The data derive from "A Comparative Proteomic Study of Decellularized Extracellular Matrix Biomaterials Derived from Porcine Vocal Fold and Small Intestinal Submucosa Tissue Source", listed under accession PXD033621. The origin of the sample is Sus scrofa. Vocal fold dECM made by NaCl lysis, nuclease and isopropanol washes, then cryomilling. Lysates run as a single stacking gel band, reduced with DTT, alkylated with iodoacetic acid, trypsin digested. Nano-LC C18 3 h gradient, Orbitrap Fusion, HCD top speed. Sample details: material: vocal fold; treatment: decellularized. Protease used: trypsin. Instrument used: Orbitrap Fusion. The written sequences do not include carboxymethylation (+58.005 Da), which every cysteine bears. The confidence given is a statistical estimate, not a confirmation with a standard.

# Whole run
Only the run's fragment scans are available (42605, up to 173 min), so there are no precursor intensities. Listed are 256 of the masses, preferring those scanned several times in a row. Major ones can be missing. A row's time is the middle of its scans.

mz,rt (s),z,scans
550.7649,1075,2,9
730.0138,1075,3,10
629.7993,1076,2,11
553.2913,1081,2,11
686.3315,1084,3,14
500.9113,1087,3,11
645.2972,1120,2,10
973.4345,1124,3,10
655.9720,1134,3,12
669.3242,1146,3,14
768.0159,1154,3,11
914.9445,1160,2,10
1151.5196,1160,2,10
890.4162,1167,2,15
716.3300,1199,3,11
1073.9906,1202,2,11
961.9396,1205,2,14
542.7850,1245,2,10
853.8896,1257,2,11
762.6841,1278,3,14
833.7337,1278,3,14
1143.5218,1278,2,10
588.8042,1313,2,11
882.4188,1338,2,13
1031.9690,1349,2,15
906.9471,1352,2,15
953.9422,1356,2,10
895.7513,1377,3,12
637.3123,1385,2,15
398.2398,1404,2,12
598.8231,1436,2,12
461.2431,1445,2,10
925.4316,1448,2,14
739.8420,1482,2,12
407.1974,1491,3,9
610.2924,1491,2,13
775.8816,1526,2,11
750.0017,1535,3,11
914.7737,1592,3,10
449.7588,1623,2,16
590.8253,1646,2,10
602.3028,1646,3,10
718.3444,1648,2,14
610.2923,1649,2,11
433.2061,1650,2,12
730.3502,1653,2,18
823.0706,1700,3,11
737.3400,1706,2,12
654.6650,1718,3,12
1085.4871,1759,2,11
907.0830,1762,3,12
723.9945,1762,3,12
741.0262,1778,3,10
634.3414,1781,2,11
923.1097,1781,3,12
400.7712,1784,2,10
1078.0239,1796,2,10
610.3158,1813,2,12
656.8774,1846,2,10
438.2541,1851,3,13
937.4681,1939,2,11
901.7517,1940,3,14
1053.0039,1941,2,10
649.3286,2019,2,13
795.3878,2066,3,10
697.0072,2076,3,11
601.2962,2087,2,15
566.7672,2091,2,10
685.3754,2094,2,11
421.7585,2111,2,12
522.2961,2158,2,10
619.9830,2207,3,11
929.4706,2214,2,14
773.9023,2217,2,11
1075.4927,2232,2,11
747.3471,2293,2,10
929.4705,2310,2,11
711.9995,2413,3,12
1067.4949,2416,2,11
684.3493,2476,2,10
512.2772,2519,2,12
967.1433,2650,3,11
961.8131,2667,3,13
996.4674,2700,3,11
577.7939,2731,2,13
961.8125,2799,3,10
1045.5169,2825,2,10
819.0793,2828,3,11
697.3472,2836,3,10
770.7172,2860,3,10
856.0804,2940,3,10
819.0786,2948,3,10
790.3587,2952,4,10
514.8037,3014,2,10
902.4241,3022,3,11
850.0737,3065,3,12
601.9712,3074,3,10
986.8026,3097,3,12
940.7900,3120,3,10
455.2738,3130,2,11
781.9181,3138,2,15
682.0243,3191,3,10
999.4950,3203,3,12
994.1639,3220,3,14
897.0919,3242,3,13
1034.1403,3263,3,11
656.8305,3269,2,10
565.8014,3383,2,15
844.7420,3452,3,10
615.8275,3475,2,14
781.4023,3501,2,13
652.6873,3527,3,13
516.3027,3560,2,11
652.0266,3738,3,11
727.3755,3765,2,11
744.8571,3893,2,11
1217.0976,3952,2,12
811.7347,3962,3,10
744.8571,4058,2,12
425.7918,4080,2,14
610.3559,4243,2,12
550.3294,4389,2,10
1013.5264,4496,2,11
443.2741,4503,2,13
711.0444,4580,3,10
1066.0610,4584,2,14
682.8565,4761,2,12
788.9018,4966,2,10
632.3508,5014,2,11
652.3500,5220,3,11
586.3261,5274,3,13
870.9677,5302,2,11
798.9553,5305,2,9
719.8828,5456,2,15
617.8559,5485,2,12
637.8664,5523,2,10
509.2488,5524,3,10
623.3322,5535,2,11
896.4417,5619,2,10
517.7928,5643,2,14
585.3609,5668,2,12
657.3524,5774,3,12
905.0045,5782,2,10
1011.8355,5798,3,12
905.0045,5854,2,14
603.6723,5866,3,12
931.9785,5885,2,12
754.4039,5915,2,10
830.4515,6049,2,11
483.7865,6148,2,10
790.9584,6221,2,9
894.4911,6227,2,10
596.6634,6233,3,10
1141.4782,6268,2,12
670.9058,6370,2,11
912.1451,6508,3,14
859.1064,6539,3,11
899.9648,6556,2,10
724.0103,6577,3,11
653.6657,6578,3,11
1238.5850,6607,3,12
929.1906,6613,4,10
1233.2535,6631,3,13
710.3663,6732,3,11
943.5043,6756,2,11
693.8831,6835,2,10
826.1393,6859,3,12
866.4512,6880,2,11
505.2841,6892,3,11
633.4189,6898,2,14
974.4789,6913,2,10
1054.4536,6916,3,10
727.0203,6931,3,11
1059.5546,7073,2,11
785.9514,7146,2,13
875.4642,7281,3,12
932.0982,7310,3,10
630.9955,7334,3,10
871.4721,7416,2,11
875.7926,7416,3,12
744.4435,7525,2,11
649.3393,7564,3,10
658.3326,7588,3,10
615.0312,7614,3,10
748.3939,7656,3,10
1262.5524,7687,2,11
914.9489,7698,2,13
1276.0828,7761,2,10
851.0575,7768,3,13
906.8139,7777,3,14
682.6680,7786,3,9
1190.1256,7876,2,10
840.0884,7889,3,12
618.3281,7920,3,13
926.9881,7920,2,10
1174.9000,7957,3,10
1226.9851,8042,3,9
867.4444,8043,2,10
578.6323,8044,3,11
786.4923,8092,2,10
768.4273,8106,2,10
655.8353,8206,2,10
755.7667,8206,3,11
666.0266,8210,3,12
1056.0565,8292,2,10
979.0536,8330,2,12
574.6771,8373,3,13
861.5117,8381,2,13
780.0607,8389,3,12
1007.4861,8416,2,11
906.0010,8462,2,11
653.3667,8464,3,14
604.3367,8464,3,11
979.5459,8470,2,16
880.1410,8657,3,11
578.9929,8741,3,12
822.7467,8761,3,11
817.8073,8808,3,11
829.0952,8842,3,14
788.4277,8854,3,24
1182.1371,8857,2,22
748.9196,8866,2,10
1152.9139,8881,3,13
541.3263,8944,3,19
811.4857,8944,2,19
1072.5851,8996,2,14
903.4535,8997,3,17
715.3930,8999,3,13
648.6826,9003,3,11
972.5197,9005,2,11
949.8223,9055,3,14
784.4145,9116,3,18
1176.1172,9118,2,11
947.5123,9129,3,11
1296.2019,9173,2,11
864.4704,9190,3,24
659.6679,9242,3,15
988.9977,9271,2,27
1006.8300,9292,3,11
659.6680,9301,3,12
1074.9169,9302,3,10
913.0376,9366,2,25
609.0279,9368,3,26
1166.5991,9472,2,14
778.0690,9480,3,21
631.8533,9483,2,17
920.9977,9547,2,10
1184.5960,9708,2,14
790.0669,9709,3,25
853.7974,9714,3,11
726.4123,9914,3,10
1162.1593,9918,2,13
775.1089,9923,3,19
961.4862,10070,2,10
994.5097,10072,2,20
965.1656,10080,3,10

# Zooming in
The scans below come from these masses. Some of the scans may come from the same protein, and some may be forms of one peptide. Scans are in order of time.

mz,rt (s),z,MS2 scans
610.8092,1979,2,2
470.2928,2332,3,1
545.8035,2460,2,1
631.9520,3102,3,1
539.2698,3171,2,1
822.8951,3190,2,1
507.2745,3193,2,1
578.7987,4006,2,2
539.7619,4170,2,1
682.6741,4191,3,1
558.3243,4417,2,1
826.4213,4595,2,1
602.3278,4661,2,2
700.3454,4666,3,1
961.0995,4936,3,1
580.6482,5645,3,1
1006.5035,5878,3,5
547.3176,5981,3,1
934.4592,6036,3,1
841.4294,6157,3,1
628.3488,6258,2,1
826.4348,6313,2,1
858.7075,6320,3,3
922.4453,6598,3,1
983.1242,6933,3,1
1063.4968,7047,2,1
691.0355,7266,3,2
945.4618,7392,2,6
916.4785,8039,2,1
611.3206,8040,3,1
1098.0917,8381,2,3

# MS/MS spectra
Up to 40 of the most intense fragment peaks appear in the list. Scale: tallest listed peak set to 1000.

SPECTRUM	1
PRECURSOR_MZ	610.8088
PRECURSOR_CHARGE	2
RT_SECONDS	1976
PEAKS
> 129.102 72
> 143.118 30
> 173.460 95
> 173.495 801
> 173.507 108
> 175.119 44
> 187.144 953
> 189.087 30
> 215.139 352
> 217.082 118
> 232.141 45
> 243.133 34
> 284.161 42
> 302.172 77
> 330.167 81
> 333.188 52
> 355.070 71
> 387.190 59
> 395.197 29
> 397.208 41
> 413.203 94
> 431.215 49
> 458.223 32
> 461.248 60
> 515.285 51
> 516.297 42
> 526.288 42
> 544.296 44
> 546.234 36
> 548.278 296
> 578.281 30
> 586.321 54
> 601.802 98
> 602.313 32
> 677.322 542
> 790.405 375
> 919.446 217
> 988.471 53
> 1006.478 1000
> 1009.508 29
Annotated peaks:
y_1: 175.12
y_2: 232.14
y_3: 333.19
y_4: 461.25
y_5: 548.28
y_6: 677.32
y_7: 790.41
y_8: 919.45
y_9: 1006.48
b_2: 215.14
b_3: 302.17
b_4: 431.22
b_5: 544.30
y_7-NH3++: 387.19
y_9-H2O: 988.47
b_3-H2O: 284.16
b_4-H2O: 413.20
b_5-H2O: 526.29
a_2: 187.14
precursor-H2O++: 601.80
int SE-CO: 189.09
int SE: 217.08
int EL: 243.13
int LSE: 330.17
int LESQ: 458.22
Call: TLSELESQTGR - near certain, 99%
Protein: Laminin subunit alpha-5 (A0A480YRQ6)

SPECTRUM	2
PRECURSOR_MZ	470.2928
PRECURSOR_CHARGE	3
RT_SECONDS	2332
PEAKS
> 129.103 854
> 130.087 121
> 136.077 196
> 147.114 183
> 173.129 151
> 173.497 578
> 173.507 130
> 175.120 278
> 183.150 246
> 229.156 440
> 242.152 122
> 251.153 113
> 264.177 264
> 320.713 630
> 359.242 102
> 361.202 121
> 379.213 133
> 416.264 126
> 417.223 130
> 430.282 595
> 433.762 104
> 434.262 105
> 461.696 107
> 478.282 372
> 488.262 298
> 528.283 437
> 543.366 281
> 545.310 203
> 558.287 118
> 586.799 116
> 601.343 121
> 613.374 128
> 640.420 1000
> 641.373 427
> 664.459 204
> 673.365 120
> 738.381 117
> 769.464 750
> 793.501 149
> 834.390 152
Annotated peaks:
y_1: 175.12
y_3: 359.24
y_4: 430.28
y_5: 543.37
y_6: 640.42
y_6++: 320.71
b_4: 528.28
b_5: 641.37
b_6: 769.46
b_7++: 433.76
a_5: 613.37
b_7++ M+1: 434.26
Call: LREELKPIALAR - near certain, 99%
Protein: Dihydrolipoamide acetyltransferase component of pyruvate dehydrogenase complex (DBT, A0A5G2QFH7)

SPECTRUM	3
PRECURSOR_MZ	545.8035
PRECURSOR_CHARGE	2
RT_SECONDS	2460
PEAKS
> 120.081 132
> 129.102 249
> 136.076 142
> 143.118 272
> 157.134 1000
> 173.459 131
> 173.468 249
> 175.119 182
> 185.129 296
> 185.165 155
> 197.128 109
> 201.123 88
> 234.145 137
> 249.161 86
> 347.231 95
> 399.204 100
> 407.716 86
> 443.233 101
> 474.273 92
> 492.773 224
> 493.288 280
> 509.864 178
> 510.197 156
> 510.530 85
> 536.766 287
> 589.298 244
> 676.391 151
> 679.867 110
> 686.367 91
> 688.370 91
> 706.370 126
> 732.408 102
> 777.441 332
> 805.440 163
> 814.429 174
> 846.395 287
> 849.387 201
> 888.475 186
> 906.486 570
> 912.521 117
Annotated peaks:
y_2: 234.15
y_3: 347.23
y_6: 676.39
y_7: 777.44
y_8: 906.49
b_2: 185.13
y_1-H2O: 129.10
y_8-H2O: 888.48
a_2: 157.13
Call: AIETTDIISK - near certain, 99%
Protein: Serine/threonine-protein phosphatase PGAM5, mitochondrial (PXMP2, A0A8D0RF27)

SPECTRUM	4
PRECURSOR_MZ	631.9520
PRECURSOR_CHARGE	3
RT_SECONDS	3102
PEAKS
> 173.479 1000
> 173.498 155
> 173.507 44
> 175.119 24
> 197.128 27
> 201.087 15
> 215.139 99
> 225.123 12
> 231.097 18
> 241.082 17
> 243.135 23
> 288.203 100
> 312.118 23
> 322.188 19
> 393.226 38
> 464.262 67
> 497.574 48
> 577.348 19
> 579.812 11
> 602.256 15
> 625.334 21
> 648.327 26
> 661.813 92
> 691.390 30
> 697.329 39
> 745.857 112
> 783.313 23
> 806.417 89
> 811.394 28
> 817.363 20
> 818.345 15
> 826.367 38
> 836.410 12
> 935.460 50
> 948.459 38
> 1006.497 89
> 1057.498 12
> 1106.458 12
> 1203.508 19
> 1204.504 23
Annotated peaks:
y_1: 175.12
y_2: 288.20
y_6: 648.33
y_7: 811.39
y_8: 948.46
y_12++: 661.81
y_13++: 697.33
y_14++: 745.86
y_14+++: 497.57
y_15++: 826.37
b_2: 243.14
y_15-H2O++: 817.36
b_2-H2O: 225.12
a_2: 215.14
Call: EICPAGPGYHYSASDLR - near certain, 99%
Protein: Latent-transforming growth factor beta-binding protein 4 (A0A480KBI3)

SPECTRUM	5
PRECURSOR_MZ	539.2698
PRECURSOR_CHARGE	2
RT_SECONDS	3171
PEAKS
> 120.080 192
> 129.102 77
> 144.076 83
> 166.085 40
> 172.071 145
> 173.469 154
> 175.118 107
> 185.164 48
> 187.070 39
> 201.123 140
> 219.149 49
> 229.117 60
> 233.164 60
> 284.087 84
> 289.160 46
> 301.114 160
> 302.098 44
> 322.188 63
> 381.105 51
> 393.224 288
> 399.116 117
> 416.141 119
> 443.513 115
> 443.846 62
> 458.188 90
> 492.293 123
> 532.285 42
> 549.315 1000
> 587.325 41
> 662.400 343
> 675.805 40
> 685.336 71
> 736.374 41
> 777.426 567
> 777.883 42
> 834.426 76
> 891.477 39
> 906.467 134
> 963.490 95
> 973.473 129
Annotated peaks:
y_1: 175.12
y_2: 322.19
y_3: 393.22
y_4: 492.29
y_5: 549.32
y_6: 662.40
y_7: 777.43
y_8: 906.47
y_9: 963.49
b_2: 172.07
b_3: 301.11
b_4: 416.14
y_5-NH3: 532.29
b_3-NH3: 284.09
b_4-NH3: 399.12
a_2: 144.08
int GE: 187.07
int DL-CO: 201.12
int DL: 229.12
int GED: 302.10
imm(F): 120.08
Call: NGEDLGVAFR - near certain, 99%
Protein: Heterogeneous nuclear ribonucleoprotein U-like protein 2 (A0A4X1VK55)

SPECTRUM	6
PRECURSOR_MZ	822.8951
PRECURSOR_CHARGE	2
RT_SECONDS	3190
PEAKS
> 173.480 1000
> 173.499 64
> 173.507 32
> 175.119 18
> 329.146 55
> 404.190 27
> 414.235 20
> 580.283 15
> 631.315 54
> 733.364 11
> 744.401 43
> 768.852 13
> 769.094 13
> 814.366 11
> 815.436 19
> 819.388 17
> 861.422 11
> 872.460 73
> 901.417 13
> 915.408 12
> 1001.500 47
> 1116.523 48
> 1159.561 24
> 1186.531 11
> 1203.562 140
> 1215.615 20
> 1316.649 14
Annotated peaks:
y_1: 175.12
y_3: 404.19
y_5: 631.32
y_6: 744.40
y_7: 815.44
y_8: 872.46
y_9: 1001.50
y_10: 1116.52
y_11: 1203.56
y_12: 1316.65
b_3: 329.15
y_11-NH3: 1186.53
Call: VDNLSDEGAININDR - near certain, 99%
Protein: Protein transport protein Sec24A isoform 1 (A0A480Y328)

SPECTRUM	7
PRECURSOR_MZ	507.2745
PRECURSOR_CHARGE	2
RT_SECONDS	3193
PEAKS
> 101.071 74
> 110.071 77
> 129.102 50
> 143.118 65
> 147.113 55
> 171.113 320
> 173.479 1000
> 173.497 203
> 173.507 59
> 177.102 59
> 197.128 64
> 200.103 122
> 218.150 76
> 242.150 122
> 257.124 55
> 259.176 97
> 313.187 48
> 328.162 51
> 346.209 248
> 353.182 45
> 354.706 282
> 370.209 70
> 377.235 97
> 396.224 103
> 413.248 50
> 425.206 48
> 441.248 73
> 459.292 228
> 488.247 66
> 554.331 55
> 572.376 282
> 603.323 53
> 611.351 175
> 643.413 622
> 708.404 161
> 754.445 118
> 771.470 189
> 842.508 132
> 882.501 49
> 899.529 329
Annotated peaks:
y_5: 611.35
y_6: 708.40
y_6++: 354.71
y_7-H2O++: 396.22
a_2: 177.10
Call: GFTPPEPLR - very likely, 90%
Protein: Laminin subunit alpha-5 (A0A480YRQ6)
Probable second peptide in the scan: LGAQALLGAAK, 2+, precursor 506.81. Ions: y_1 147.11, b_2 171.11, y_2 218.15, b_3 242.15, y_4 346.21, b_4 370.21, b_5 441.25, y_5 459.29, b_6 554.33, y_6 572.38, y_7 643.41, y_8 771.47, y_9 842.51, y_10 899.53

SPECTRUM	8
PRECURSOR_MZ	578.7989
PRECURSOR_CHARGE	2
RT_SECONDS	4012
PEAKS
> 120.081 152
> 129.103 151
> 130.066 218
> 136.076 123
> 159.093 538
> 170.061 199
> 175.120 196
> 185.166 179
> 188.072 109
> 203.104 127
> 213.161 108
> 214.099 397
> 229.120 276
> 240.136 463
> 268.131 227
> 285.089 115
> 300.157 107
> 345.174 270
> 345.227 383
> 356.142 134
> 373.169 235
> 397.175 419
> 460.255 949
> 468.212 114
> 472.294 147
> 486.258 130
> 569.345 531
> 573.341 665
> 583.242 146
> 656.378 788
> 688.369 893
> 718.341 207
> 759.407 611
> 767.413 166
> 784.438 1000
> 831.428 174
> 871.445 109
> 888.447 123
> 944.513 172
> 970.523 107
Annotated peaks:
y_1: 175.12
y_4: 472.29
y_5: 569.35
y_6: 656.38
y_7: 784.44
y_8: 970.52
b_2: 373.17
y_7-NH3: 767.41
a_2: 345.17
imm(W): 159.09
Call: WWQSPPLSR - near certain, 99%
Protein: Laminin subunit alpha-5 (A0A480YRQ6)

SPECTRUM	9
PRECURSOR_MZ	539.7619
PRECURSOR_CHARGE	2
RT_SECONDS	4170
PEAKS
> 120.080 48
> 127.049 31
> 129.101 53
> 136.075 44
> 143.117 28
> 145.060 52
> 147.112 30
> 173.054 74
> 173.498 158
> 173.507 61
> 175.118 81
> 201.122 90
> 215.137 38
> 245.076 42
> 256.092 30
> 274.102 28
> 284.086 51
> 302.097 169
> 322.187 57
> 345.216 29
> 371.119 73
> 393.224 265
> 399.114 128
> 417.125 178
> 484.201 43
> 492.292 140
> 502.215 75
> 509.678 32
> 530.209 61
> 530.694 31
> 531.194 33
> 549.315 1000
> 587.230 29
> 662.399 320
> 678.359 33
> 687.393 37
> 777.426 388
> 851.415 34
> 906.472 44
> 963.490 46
Against scan 5, this peptide measures about 0.98 Da heavier. Recurring here: scan 5's y_2, y_3, y_4, y_5, y_6, y_7, y_8 and y_9. Shifted by that mass: scan 5's b_2 to 173.05, b_3 to 302.10, b_4 to 417.13.
Annotated peaks:
y_1: 175.12
y_2: 322.19
y_3: 393.22
y_4: 492.29
y_5: 549.32
y_6: 662.40
y_7: 777.43
y_8: 906.47
y_9: 963.49
b_2: 173.05
b_3: 302.10
b_4: 417.13
b_5: 530.21
b_6: 587.23
b_3-H2O: 284.09
b_4-H2O: 399.11
a_2: 145.06
a_3: 274.10
a_5: 502.22
int ED: 245.08
imm(F): 120.08
Call: N[+0.9840]GEDLGVAFR - near certain, 99%
Protein: Heterogeneous nuclear ribonucleoprotein U-like protein 2 (A0A4X1VK55)

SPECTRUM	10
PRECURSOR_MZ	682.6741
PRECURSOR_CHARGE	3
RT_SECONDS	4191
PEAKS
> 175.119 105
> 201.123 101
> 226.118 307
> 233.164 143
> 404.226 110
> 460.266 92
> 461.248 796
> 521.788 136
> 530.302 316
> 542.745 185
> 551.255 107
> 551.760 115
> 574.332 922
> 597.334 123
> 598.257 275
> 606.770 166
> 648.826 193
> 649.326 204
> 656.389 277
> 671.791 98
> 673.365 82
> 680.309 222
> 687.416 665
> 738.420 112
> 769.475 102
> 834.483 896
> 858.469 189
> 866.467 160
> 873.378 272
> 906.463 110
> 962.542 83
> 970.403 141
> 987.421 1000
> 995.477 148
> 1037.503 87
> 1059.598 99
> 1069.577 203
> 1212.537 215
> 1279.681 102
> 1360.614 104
Annotated peaks:
y_1: 175.12
y_4: 404.23
y_5: 461.25
y_6: 574.33
y_7: 687.42
y_8: 834.48
y_9: 962.54
y_10: 1059.60
y_10++: 530.30
b_5: 597.33
b_7: 873.38
b_8: 987.42
b_9++: 542.75
b_10: 1212.54
b_10++: 606.77
b_11++: 680.31
y_10-NH3++: 521.79
b_8-NH3: 970.40
b_10-NH3++: 598.26
b_11-NH3++: 671.79
int PQ: 226.12
Call: RPTEICDNPQFIIGGATR - near certain, 99%
Protein: Calpain-2 catalytic subunit (A0A8D1V4E1)

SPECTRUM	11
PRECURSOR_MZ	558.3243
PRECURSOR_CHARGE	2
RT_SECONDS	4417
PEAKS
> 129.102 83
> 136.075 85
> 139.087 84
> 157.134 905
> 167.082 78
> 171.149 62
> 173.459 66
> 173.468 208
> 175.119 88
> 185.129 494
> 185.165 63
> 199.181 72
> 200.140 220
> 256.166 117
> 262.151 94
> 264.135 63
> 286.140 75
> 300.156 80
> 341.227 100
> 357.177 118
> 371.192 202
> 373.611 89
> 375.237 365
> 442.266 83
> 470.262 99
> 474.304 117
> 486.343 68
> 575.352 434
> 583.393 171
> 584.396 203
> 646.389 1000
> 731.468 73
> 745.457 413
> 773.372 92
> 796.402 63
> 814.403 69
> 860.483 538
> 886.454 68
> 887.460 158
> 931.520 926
Annotated peaks:
y_1: 175.12
y_2: 262.15
y_3: 375.24
y_4: 474.30
y_5: 575.35
y_6: 646.39
y_7: 745.46
y_8: 860.48
y_9: 931.52
b_2: 185.13
b_3: 256.17
b_4: 371.19
b_5: 470.26
a_2: 157.13
a_5: 442.27
int ADV: 286.14
int LAD: 300.16
int ADVA: 357.18
Call: ALADVATVLSR - near certain, 99%
Protein: Nicastrin (NCSTN, A0A8D1WQM0)

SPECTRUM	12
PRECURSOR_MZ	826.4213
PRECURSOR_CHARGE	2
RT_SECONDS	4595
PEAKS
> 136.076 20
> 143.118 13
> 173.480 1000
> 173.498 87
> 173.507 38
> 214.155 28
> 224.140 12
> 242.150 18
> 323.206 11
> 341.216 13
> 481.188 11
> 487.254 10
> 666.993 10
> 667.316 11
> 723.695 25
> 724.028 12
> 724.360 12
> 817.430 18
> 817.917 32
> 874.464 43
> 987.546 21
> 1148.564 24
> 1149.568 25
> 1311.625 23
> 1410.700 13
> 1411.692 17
Annotated peaks:
y_8: 817.43
y_9: 874.46
y_10: 987.55
y_11: 1148.56
y_12: 1311.63
y_13: 1410.70
b_2: 242.15
b_3: 341.22
b_2-H2O: 224.14
b_3-H2O: 323.21
b_4-NH3: 487.25
a_2: 214.16
precursor-NH3++: 817.92
imm(Y): 136.08
y_11 M+1: 1149.57
y_13 M+1: 1411.69
Call: QIVYCIGGENLSVAK - very likely, 90%
Protein: 26S proteasome non-ATPase regulatory subunit 5 (PSMD5, A0A4X1UT36)

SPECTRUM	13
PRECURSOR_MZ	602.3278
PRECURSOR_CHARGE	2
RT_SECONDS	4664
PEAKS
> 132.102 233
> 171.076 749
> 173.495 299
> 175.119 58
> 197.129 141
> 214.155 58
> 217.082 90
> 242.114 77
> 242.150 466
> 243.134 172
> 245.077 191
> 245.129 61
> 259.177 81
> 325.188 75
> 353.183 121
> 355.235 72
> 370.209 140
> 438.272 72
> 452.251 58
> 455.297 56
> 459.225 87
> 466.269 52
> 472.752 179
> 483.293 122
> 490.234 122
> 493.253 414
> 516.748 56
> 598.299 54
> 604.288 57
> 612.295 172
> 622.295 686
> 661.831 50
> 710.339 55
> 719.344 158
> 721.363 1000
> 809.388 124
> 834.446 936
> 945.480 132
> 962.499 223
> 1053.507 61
Annotated peaks:
y_1: 175.12
y_4: 493.25
y_5: 622.30
y_6: 721.36
y_7: 834.45
y_8: 962.50
b_3: 242.15
b_4: 370.21
b_5: 483.29
y_5-H2O: 604.29
y_8-NH3: 945.48
y_8-H2O++: 472.75
b_4-NH3: 353.18
b_5-NH3: 466.27
a_3: 214.16
a_5: 455.30
int LQL: 355.24
Call: GALQLVEGNFR - near certain, 99%
Protein: Laminin subunit alpha-5 (A0A480YRQ6)

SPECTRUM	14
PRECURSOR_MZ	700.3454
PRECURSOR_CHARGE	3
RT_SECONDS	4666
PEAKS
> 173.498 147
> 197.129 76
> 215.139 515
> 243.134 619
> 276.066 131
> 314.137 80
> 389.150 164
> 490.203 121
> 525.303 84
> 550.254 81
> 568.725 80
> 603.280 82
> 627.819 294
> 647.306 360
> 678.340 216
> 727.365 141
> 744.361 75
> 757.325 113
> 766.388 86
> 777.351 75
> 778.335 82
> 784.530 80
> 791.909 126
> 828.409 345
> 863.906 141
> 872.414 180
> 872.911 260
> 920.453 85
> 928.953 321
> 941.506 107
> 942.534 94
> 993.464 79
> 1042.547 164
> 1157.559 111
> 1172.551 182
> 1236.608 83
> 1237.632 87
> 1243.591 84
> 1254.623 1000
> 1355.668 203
Annotated peaks:
y_4: 525.30
y_6: 727.37
y_7: 828.41
y_8: 941.51
y_9: 1042.55
y_10: 1157.56
y_11: 1254.62
y_11++: 627.82
y_12: 1355.67
y_12++: 678.34
y_14++: 791.91
y_15++: 872.41
y_16++: 928.95
y_17++: 993.46
b_2: 243.13
b_6: 744.36
y_11-H2O: 1236.61
y_15-NH3++: 863.91
y_16-NH3++: 920.45
a_2: 215.14
int CN: 276.07
int TPD: 314.14
int ICN: 389.15
y_15++ M+1: 872.91
Call: LEICNLTPDTLTSDSYKK - near certain, 99%
Protein: Calpain-2 catalytic subunit (A0A8D1V4E1)

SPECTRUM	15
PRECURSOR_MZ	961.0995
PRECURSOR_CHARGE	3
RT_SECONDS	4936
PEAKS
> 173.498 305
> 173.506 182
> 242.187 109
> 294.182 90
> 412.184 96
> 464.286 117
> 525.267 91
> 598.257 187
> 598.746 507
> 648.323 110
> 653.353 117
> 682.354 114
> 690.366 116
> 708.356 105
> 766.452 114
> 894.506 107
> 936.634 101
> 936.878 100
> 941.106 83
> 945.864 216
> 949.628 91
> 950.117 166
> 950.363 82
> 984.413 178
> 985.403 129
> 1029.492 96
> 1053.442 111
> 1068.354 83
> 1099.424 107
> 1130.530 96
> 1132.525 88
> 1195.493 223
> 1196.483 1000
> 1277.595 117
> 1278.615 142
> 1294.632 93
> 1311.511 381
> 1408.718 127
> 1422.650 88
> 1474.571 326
Annotated peaks:
y_2: 294.18
y_4: 464.29
y_6: 708.36
y_8: 984.41
y_9: 1099.42
y_10: 1196.48
y_10++: 598.75
y_11: 1311.51
y_12: 1474.57
b_2: 242.19
b_6: 653.35
b_7: 766.45
b_8: 894.51
b_12: 1294.63
y_17-H2O++: 985.40
b_12-NH3: 1277.60
int PENA: 412.18
int PENAI: 525.27
Call: LKPENAIQNNDGLYDPDCDEN[+0.9840]GLFK - very likely, 95%
Protein: Epithelial cell adhesion molecule (TACSTD1, Q75QW1)

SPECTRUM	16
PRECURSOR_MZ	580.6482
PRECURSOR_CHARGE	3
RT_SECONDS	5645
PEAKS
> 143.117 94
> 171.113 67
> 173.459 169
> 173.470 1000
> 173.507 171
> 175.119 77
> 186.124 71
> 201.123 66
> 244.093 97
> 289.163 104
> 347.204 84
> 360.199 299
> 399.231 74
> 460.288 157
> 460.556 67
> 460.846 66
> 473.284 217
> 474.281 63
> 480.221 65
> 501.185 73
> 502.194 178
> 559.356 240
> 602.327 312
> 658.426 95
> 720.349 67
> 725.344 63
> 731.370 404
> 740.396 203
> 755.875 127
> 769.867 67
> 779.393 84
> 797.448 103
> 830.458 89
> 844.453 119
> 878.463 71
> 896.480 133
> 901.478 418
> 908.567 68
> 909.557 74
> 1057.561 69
Annotated peaks:
y_1: 175.12
y_2: 289.16
y_3: 360.20
y_4: 473.28
y_5: 602.33
y_6: 731.37
y_7: 844.45
y_8: 901.48
y_10: 1057.56
b_2: 171.11
b_9: 740.40
b_11: 896.48
b_11-H2O: 878.46
a_2: 143.12
Call: VAGALAEAGVGLEEIANR - near certain, 99%
Protein: Triokinase/FMN cyclase (A0A480EJB5)

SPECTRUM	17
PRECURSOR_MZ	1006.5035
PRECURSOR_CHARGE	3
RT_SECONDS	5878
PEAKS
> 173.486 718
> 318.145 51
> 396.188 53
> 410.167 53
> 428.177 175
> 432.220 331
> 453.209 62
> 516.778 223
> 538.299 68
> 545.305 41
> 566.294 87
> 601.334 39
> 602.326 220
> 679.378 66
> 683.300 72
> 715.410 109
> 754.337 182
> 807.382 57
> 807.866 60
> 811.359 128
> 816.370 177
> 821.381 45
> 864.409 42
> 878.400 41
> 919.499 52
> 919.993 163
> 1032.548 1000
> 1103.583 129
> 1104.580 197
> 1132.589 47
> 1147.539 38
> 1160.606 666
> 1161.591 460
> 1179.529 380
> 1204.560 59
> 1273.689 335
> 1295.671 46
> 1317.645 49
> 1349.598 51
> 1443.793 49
Annotated peaks: nothing assigned
Call: unidentified

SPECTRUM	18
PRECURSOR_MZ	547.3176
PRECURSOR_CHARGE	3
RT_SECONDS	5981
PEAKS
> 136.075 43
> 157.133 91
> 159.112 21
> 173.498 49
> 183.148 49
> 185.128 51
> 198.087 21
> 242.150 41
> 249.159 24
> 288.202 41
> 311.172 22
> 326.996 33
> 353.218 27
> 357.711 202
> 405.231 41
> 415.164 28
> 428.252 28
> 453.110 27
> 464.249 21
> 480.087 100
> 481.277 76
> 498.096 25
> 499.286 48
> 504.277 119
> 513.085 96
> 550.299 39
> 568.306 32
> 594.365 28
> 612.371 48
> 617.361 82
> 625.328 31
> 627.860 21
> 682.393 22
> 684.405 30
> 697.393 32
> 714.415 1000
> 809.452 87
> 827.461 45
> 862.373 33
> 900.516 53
Annotated peaks:
y_2: 288.20
y_4: 504.28
y_5: 617.36
y_6: 714.42
y_6++: 357.71
y_8: 900.52
b_2: 185.13
b_5: 499.29
b_6: 612.37
b_8: 827.46
y_6-NH3: 697.39
b_5-H2O: 481.28
b_6-H2O: 594.37
b_8-H2O: 809.45
a_2: 157.13
int LQ: 242.15
int LQSV: 428.25
Call: ALQSVLQSVPLSELR - near certain, 99%
Protein: 26S proteasome non-ATPase regulatory subunit 5 (PSMD5, A0A4X1UT36)

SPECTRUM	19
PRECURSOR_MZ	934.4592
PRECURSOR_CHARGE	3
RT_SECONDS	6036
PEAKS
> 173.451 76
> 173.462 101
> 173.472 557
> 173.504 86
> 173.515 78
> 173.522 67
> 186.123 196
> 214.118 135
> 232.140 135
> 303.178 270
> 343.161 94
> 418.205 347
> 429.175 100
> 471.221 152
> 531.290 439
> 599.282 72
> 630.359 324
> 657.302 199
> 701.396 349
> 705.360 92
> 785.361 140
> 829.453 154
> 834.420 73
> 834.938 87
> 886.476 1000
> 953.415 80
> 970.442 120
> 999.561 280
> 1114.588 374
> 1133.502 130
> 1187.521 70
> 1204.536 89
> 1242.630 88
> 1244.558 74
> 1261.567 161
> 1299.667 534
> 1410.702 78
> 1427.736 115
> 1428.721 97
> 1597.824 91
Annotated peaks:
y_2: 232.14
y_3: 303.18
y_4: 418.21
y_5: 531.29
y_6: 630.36
y_7: 701.40
y_8: 829.45
y_9: 886.48
y_10: 999.56
y_11: 1114.59
y_13: 1299.67
y_14: 1427.74
y_16: 1597.82
y_17++: 834.94
b_2: 214.12
b_3: 343.16
b_4: 471.22
b_5: 657.30
b_6: 785.36
b_8: 970.44
b_9: 1133.50
b_10: 1204.54
b_11: 1261.57
y_14-NH3: 1410.70
y_14-H2O++: 705.36
b_8-NH3: 953.42
b_10-NH3: 1187.52
a_2: 186.12
int QGQD: 429.18
Call: NVEQWQGQYAGLQGQDLGQAVLDAGR - near certain, 99%
Protein: Laminin subunit alpha-5 (A0A480YRQ6)

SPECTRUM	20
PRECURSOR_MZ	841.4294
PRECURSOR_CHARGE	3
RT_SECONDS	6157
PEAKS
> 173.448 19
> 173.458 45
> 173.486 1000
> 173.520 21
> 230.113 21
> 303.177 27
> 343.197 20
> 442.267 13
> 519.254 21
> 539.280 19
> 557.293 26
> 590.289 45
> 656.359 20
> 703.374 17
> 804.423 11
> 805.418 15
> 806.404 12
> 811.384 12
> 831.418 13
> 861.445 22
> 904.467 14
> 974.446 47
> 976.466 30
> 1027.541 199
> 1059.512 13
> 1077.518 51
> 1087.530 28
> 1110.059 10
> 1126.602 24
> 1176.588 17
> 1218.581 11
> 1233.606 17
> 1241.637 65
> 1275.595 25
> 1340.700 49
Annotated peaks:
y_2: 303.18
y_4: 519.25
y_5: 590.29
y_6: 703.37
y_7: 804.42
y_8: 861.45
y_9: 976.47
y_10: 1077.52
b_7: 805.42
b_8: 904.47
b_11: 1176.59
b_12: 1233.61
y_10-H2O: 1059.51
Call: LSSFLEQVQGSGLVTDGTLATDQR - near certain, 99%
Protein: D-2-hydroxyglutarate dehydrogenase, mitochondrial (D2HGDH, A0A8D0W726)
Probable second peptide in the scan: TTGFGMIYDSLDYAK, 2+, precursor 841.39. Ions: y_7 811.38, y_8 974.45, y_9 1087.53, y_11 1275.60

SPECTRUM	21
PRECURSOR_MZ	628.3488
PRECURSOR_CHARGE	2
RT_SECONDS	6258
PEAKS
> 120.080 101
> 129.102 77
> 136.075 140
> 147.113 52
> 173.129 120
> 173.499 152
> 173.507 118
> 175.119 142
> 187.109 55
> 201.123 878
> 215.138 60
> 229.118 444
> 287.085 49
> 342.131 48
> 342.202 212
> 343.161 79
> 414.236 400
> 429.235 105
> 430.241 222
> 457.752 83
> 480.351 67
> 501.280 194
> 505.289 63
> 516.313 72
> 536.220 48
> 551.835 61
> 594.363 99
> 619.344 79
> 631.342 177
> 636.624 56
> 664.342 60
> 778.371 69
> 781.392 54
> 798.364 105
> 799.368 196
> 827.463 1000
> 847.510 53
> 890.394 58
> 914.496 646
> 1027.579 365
Annotated peaks:
y_1: 175.12
y_4: 516.31
y_5: 631.34
y_7: 827.46
y_7++: 414.24
y_8: 914.50
y_8++: 457.75
y_9: 1027.58
b_2: 229.12
b_3: 342.20
b_4: 429.24
y_9-H2O++: 505.29
a_2: 201.12
precursor-H2O++: 619.34
Call: DILSPVDIIDR - near certain, 99%
Protein: Phospholipid phosphatase 3 (PLPP3, A0A8D1VLG0)
Probable second peptide in the scan: LPNGLVIASLENYAPASR, 3+, precursor 629.01. Ions: y_4 430.24, y_5 501.28, b_6 594.36, y_6 664.34

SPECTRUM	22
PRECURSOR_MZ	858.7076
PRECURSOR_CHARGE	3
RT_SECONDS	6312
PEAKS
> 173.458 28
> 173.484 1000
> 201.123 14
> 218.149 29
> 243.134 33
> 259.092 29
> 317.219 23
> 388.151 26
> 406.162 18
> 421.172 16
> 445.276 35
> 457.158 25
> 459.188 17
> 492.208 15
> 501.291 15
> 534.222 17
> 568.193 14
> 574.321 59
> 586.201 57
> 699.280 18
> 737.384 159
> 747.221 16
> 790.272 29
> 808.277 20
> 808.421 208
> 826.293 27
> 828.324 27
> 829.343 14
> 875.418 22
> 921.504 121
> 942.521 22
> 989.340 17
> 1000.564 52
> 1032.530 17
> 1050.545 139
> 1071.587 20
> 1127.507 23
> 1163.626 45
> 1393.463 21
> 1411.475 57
Annotated peaks:
y_2: 218.15
y_3: 317.22
y_4: 445.28
y_5: 574.32
y_6: 737.38
y_7: 808.42
y_8: 921.50
y_9: 1050.55
y_10: 1163.63
b_2: 259.09
b_3: 406.16
b_7: 826.29
b_12: 1411.48
y_2-NH3: 201.12
y_9-H2O: 1032.53
b_3-H2O: 388.15
b_4-H2O: 459.19
b_7-H2O: 808.28
b_12-H2O: 1393.46
int EI: 243.13
int YEQ: 421.17
int PDDE: 457.16
int AYEQ: 492.21
int PDDEE: 586.20
int PDDEEI: 699.28
Call: EEFASTCPDDEEIELAYEQVAK - near certain, 99%
Protein: Chloride intracellular channel protein (A0A8D0QEQ3)

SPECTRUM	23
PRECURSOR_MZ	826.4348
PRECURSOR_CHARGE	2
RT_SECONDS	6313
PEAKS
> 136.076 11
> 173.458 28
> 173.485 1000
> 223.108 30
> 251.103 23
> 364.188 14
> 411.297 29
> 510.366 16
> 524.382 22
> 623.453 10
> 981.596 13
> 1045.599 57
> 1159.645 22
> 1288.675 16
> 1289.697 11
Annotated peaks:
y_9: 1045.60
y_10: 1159.65
y_11: 1288.68
b_2: 251.10
b_3: 364.19
y_9-CH4SO: 981.60
a_2: 223.11
imm(Y): 136.08
Call: SYLENPSLM[+15.9949]LLDLK - very likely, 90%
Protein: Dihydrolipoamide acetyltransferase component of pyruvate dehydrogenase complex (DBT, A0A5G2QFH7)

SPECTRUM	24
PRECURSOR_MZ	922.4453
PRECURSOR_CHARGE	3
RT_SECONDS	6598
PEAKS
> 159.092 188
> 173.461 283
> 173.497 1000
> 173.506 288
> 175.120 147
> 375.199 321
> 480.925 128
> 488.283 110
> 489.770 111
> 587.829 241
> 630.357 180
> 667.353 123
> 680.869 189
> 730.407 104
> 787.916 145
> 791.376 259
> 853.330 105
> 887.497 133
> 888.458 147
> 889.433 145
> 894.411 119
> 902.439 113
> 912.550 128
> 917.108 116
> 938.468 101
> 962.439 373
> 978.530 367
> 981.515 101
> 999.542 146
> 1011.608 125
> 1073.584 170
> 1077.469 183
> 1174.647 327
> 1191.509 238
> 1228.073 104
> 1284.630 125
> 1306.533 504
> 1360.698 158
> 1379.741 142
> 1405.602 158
Annotated peaks:
y_1: 175.12
y_3: 375.20
y_4: 488.28
y_6: 630.36
y_7: 791.38
y_9: 962.44
y_10: 1077.47
y_11: 1191.51
y_12: 1306.53
y_13: 1405.60
y_16++: 894.41
b_9: 978.53
b_9++: 489.77
b_11: 1174.65
b_11++: 587.83
b_12++: 680.87
b_13++: 730.41
b_14++: 787.92
b_16++: 902.44
imm(W): 159.09
Call: TPLSDTLHLPVWVDNDGNCAALAER - near certain, 99%
Protein: Bifunctional UDP-N-acetylglucosamine 2-epimerase/N-acetylmannosamine kinase (GNE, A0A287BMG4)

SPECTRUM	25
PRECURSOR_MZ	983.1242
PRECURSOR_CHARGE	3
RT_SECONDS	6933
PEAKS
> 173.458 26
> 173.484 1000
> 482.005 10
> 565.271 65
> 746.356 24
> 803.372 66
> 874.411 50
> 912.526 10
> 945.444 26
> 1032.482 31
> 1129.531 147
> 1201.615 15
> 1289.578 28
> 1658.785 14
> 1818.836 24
Annotated peaks:
y_6: 746.36
y_7: 803.37
y_8: 874.41
y_9: 945.44
y_10: 1032.48
y_11: 1129.53
y_11++: 565.27
y_16: 1658.79
b_11: 1289.58
b_16: 1818.84
Call: SGENCLLYTHLPLDGFPSAAGPEALCR - very likely, 90%
Protein: Laminin subunit alpha-5 (A0A480YRQ6)

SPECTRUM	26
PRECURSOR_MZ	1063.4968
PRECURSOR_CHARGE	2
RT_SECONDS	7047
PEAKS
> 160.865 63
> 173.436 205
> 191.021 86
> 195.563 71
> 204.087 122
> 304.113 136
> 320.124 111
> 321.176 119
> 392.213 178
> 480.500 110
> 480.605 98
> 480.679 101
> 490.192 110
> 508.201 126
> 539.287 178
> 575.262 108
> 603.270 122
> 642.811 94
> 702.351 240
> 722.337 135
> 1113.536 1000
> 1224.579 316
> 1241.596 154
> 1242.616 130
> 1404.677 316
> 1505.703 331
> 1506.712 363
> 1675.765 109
Annotated peaks:
y_3: 321.18
y_4: 392.21
y_5: 539.29
y_6: 702.35
y_9: 1113.54
y_10: 1241.60
y_11: 1404.68
y_12: 1505.70
b_3: 304.11
b_5: 508.20
b_7: 722.34
y_10-NH3: 1224.58
b_5-H2O: 490.19
b_6-H2O: 603.27
int DFG: 320.12
int YQPW: 575.26
y_12 M+1: 1506.71
Call: STDFGLTYQPWQYFASSK - near certain, 99%
Protein: Laminin subunit alpha-5 (A0A480YRQ6)

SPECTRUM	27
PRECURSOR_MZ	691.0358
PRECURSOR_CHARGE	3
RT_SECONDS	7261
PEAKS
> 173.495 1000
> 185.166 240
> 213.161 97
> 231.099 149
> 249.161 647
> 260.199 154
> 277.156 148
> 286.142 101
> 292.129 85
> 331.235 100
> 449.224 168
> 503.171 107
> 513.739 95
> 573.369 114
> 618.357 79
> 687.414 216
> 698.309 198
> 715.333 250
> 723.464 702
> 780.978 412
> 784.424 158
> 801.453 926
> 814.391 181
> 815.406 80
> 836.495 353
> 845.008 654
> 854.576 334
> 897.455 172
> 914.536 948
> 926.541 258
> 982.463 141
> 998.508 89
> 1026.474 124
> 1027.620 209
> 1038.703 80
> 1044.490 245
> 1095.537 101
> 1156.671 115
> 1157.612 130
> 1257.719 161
Annotated peaks:
y_2: 260.20
y_5: 573.37
y_6: 687.41
y_7: 801.45
y_8: 914.54
y_9: 1027.62
y_10: 1156.67
y_11: 1257.72
b_2: 213.16
b_7: 715.33
b_8: 814.39
b_10: 1044.49
y_7-NH3: 784.42
b_7-NH3: 698.31
b_10-H2O: 1026.47
a_2: 185.17
int TE: 231.10
int DAV: 286.14
Call: IVDNSDAVTEILNNAELLK - near certain, 99%
Protein: 26S proteasome non-ATPase regulatory subunit 5 (PSMD5, A0A4X1UT36)

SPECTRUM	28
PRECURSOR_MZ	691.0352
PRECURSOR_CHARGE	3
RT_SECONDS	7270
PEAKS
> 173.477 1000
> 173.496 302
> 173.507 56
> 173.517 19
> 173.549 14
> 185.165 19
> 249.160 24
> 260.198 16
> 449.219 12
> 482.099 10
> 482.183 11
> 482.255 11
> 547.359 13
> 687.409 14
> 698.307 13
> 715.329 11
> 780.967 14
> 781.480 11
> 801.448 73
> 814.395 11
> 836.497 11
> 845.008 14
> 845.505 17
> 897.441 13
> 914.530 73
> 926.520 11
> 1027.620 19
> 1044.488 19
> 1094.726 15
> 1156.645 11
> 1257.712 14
The same precursor as scan 27 and at about the same time. Shared peaks include that scan's b_10, y_2, y_6, y_7, y_8, y_9, y_10 and y_11.
Annotated peaks:
y_2: 260.20
y_6: 687.41
y_7: 801.45
y_8: 914.53
y_9: 1027.62
y_10: 1156.65
y_11: 1257.71
b_7: 715.33
b_8: 814.40
b_10: 1044.49
b_7-NH3: 698.31
b_9-H2O: 897.44
a_2: 185.17
Call: IVDNSDAVTEILNNAELLK - very likely, 90%
Protein: 26S proteasome non-ATPase regulatory subunit 5 (PSMD5, A0A4X1UT36)

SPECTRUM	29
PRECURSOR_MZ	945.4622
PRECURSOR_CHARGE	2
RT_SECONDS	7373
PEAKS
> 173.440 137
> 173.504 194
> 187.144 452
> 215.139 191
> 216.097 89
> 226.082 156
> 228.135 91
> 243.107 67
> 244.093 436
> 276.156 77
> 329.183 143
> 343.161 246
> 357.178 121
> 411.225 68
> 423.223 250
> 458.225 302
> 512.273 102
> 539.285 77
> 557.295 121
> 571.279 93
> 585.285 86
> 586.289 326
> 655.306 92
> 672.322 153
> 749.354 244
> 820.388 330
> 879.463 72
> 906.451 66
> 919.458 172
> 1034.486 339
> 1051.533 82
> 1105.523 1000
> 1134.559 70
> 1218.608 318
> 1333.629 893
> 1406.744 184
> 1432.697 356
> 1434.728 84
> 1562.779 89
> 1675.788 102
Annotated peaks:
y_2: 276.16
y_3: 423.22
y_4: 586.29
y_5: 749.35
y_6: 820.39
y_7: 919.46
y_8: 1034.49
y_9: 1105.52
y_10: 1218.61
y_11: 1333.63
y_12: 1432.70
y_14: 1675.79
b_2: 215.14
b_3: 329.18
b_4: 458.23
b_5: 557.30
b_6: 672.32
b_5-H2O: 539.29
a_2: 187.14
int NE-CO: 216.10
int NE-H2O: 226.08
int LN: 228.14
int NE: 244.09
int NEV: 343.16
int LNE: 357.18
Call: TLNEVDIADVAYYFEK - near certain, 99%
Protein: Epithelial cell adhesion molecule (TACSTD1, Q75QW1)

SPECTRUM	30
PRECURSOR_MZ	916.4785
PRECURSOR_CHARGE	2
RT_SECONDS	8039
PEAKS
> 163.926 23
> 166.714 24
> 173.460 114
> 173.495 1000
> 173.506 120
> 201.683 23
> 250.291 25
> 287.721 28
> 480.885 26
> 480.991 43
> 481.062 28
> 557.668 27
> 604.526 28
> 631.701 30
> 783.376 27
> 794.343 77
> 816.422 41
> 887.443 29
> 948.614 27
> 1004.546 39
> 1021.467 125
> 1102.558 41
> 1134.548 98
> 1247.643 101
Annotated peaks:
y_6: 794.34
y_8: 1021.47
y_9: 1134.55
y_10: 1247.64
y_14++: 816.42
Call: VTPSTVLLQVLEDTCR - very likely, 90%
Protein: Tether containing UBX domain for GLUT4 (A0A8D1DRU7)

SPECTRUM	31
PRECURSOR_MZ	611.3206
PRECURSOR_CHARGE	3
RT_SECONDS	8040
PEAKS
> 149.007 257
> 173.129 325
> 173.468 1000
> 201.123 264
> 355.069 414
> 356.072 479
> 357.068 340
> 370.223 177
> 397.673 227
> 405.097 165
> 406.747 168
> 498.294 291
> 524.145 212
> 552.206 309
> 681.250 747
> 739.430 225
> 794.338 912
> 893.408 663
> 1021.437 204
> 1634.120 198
Annotated peaks:
y_4: 552.21
y_5: 681.25
y_6: 794.34
y_6++: 397.67
y_7: 893.41
b_2: 201.12
a_2: 173.13
int PSTVL: 498.29
Call: VTPSTVLLQVLEDTCR - very likely, 90%
Protein: Tether containing UBX domain for GLUT4 (A0A8D1DRU7)

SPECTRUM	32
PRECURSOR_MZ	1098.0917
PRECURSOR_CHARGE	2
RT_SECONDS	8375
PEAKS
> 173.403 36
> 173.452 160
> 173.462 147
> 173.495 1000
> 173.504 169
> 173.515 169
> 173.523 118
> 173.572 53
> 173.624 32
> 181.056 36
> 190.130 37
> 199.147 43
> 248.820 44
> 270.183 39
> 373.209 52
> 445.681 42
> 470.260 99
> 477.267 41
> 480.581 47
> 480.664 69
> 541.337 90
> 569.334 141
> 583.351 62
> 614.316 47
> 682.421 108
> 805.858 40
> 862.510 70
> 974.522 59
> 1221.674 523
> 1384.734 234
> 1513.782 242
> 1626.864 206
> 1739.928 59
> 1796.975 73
Annotated peaks:
y_10: 1221.67
y_11: 1384.73
y_12: 1513.78
y_13: 1626.86
y_15: 1796.98
b_6: 569.33
b_7: 682.42
b_9: 974.52
a_3: 270.18
a_6: 541.34
int TTGI: 373.21
int PTTGII: 583.35
Call: VPTTGIIEYPFDLQSVIFR - very likely, 90%
Protein: Guanine nucleotide-binding protein G(q) subunit alpha (GNAQ, Q2PKF4)

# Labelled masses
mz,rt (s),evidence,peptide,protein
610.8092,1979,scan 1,TLSELESQTGR,Laminin subunit alpha-5 (A0A480YRQ6)
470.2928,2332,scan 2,LREELKPIALAR,DBT
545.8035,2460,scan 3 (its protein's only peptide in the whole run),AIETTDIISK,PXMP2 (rests on one peptide)
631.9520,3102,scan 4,EICPAGPGYHYSASDLR,Latent-transforming growth factor beta-binding protein 4 (A0A480KBI3)
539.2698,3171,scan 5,NGEDLGVAFR,Heterogeneous nuclear ribonucleoprotein U-like protein 2 (A0A4X1VK55)
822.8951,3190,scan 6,VDNLSDEGAININDR,Protein transport protein Sec24A isoform 1 (A0A480Y328)
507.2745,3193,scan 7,GFTPPEPLR,Laminin subunit alpha-5 (A0A480YRQ6)
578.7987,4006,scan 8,WWQSPPLSR,Laminin subunit alpha-5 (A0A480YRQ6)
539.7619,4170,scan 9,N[+0.9840]GEDLGVAFR,Heterogeneous nuclear ribonucleoprotein U-like protein 2 (A0A4X1VK55)
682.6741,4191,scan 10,RPTEICDNPQFIIGGATR,Calpain-2 catalytic subunit (A0A8D1V4E1)
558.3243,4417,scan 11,ALADVATVLSR,NCSTN
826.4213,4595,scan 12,QIVYCIGGENLSVAK,PSMD5
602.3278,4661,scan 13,GALQLVEGNFR,Laminin subunit alpha-5 (A0A480YRQ6)
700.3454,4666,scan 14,LEICNLTPDTLTSDSYKK,Calpain-2 catalytic subunit (A0A8D1V4E1)
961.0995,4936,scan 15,LKPENAIQNNDGLYDPDCDEN[+0.9840]GLFK,TACSTD1
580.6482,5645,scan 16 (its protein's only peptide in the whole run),VAGALAEAGVGLEEIANR,Triokinase/FMN cyclase (A0A480EJB5) (rests on one peptide)
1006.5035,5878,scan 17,not assigned,-
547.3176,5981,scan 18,ALQSVLQSVPLSELR,PSMD5
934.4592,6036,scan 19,NVEQWQGQYAGLQGQDLGQAVLDAGR,Laminin subunit alpha-5 (A0A480YRQ6)
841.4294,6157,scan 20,LSSFLEQVQGSGLVTDGTLATDQR,D2HGDH
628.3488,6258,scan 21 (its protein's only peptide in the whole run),DILSPVDIIDR,PLPP3 (rests on one peptide)
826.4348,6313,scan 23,SYLENPSLM[+15.9949]LLDLK,DBT
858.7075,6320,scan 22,EEFASTCPDDEEIELAYEQVAK,Chloride intracellular channel protein (A0A8D0QEQ3)
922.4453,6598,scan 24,TPLSDTLHLPVWVDNDGNCAALAER,GNE
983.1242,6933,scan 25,SGENCLLYTHLPLDGFPSAAGPEALCR,Laminin subunit alpha-5 (A0A480YRQ6)
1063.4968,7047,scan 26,STDFGLTYQPWQYFASSK,Laminin subunit alpha-5 (A0A480YRQ6)
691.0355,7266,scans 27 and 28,IVDNSDAVTEILNNAELLK,PSMD5
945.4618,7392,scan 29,TLNEVDIADVAYYFEK,TACSTD1
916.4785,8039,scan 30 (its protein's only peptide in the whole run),VTPSTVLLQVLEDTCR,Tether containing UBX domain for GLUT4 (A0A8D1DRU7) (rests on one peptide)
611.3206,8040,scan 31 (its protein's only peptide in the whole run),VTPSTVLLQVLEDTCR,Tether containing UBX domain for GLUT4 (A0A8D1DRU7) (rests on one peptide)
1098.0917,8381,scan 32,VPTTGIIEYPFDLQSVIFR,GNAQ

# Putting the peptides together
- Scans 1, 7, 8, 13, 19, 25 and 26: 7 peptides of Laminin subunit alpha-5 (A0A480YRQ6). These scans cover residues 126-134, 174-191, 1037-1063, 1765-1775, 2295-2305, 2663-2688 and 2891-2899 of its 3707 residues.
- Scans 2 and 23: 2 peptides of Dihydrolipoamide acetyltransferase component of pyruvate dehydrogenase complex (DBT, A0A5G2QFH7). These scans cover residues 537-548 and 716-729 of its 729 residues.
- Scans 10 and 14: 2 peptides of Calpain-2 catalytic subunit (A0A8D1V4E1). These scans cover residues 266-283 and 527-544 of its 889 residues.
- Scans 12, 18, 27 and 28: 3 peptides of 26S proteasome non-ATPase regulatory subunit 5 (PSMD5, A0A4X1UT36). These scans cover residues 24-38 and 110-143 of its 504 residues.
- Scans 15 and 29: 2 peptides of Epithelial cell adhesion molecule (TACSTD1, Q75QW1). These scans cover residues 82-106 and 203-218 of its 314 residues.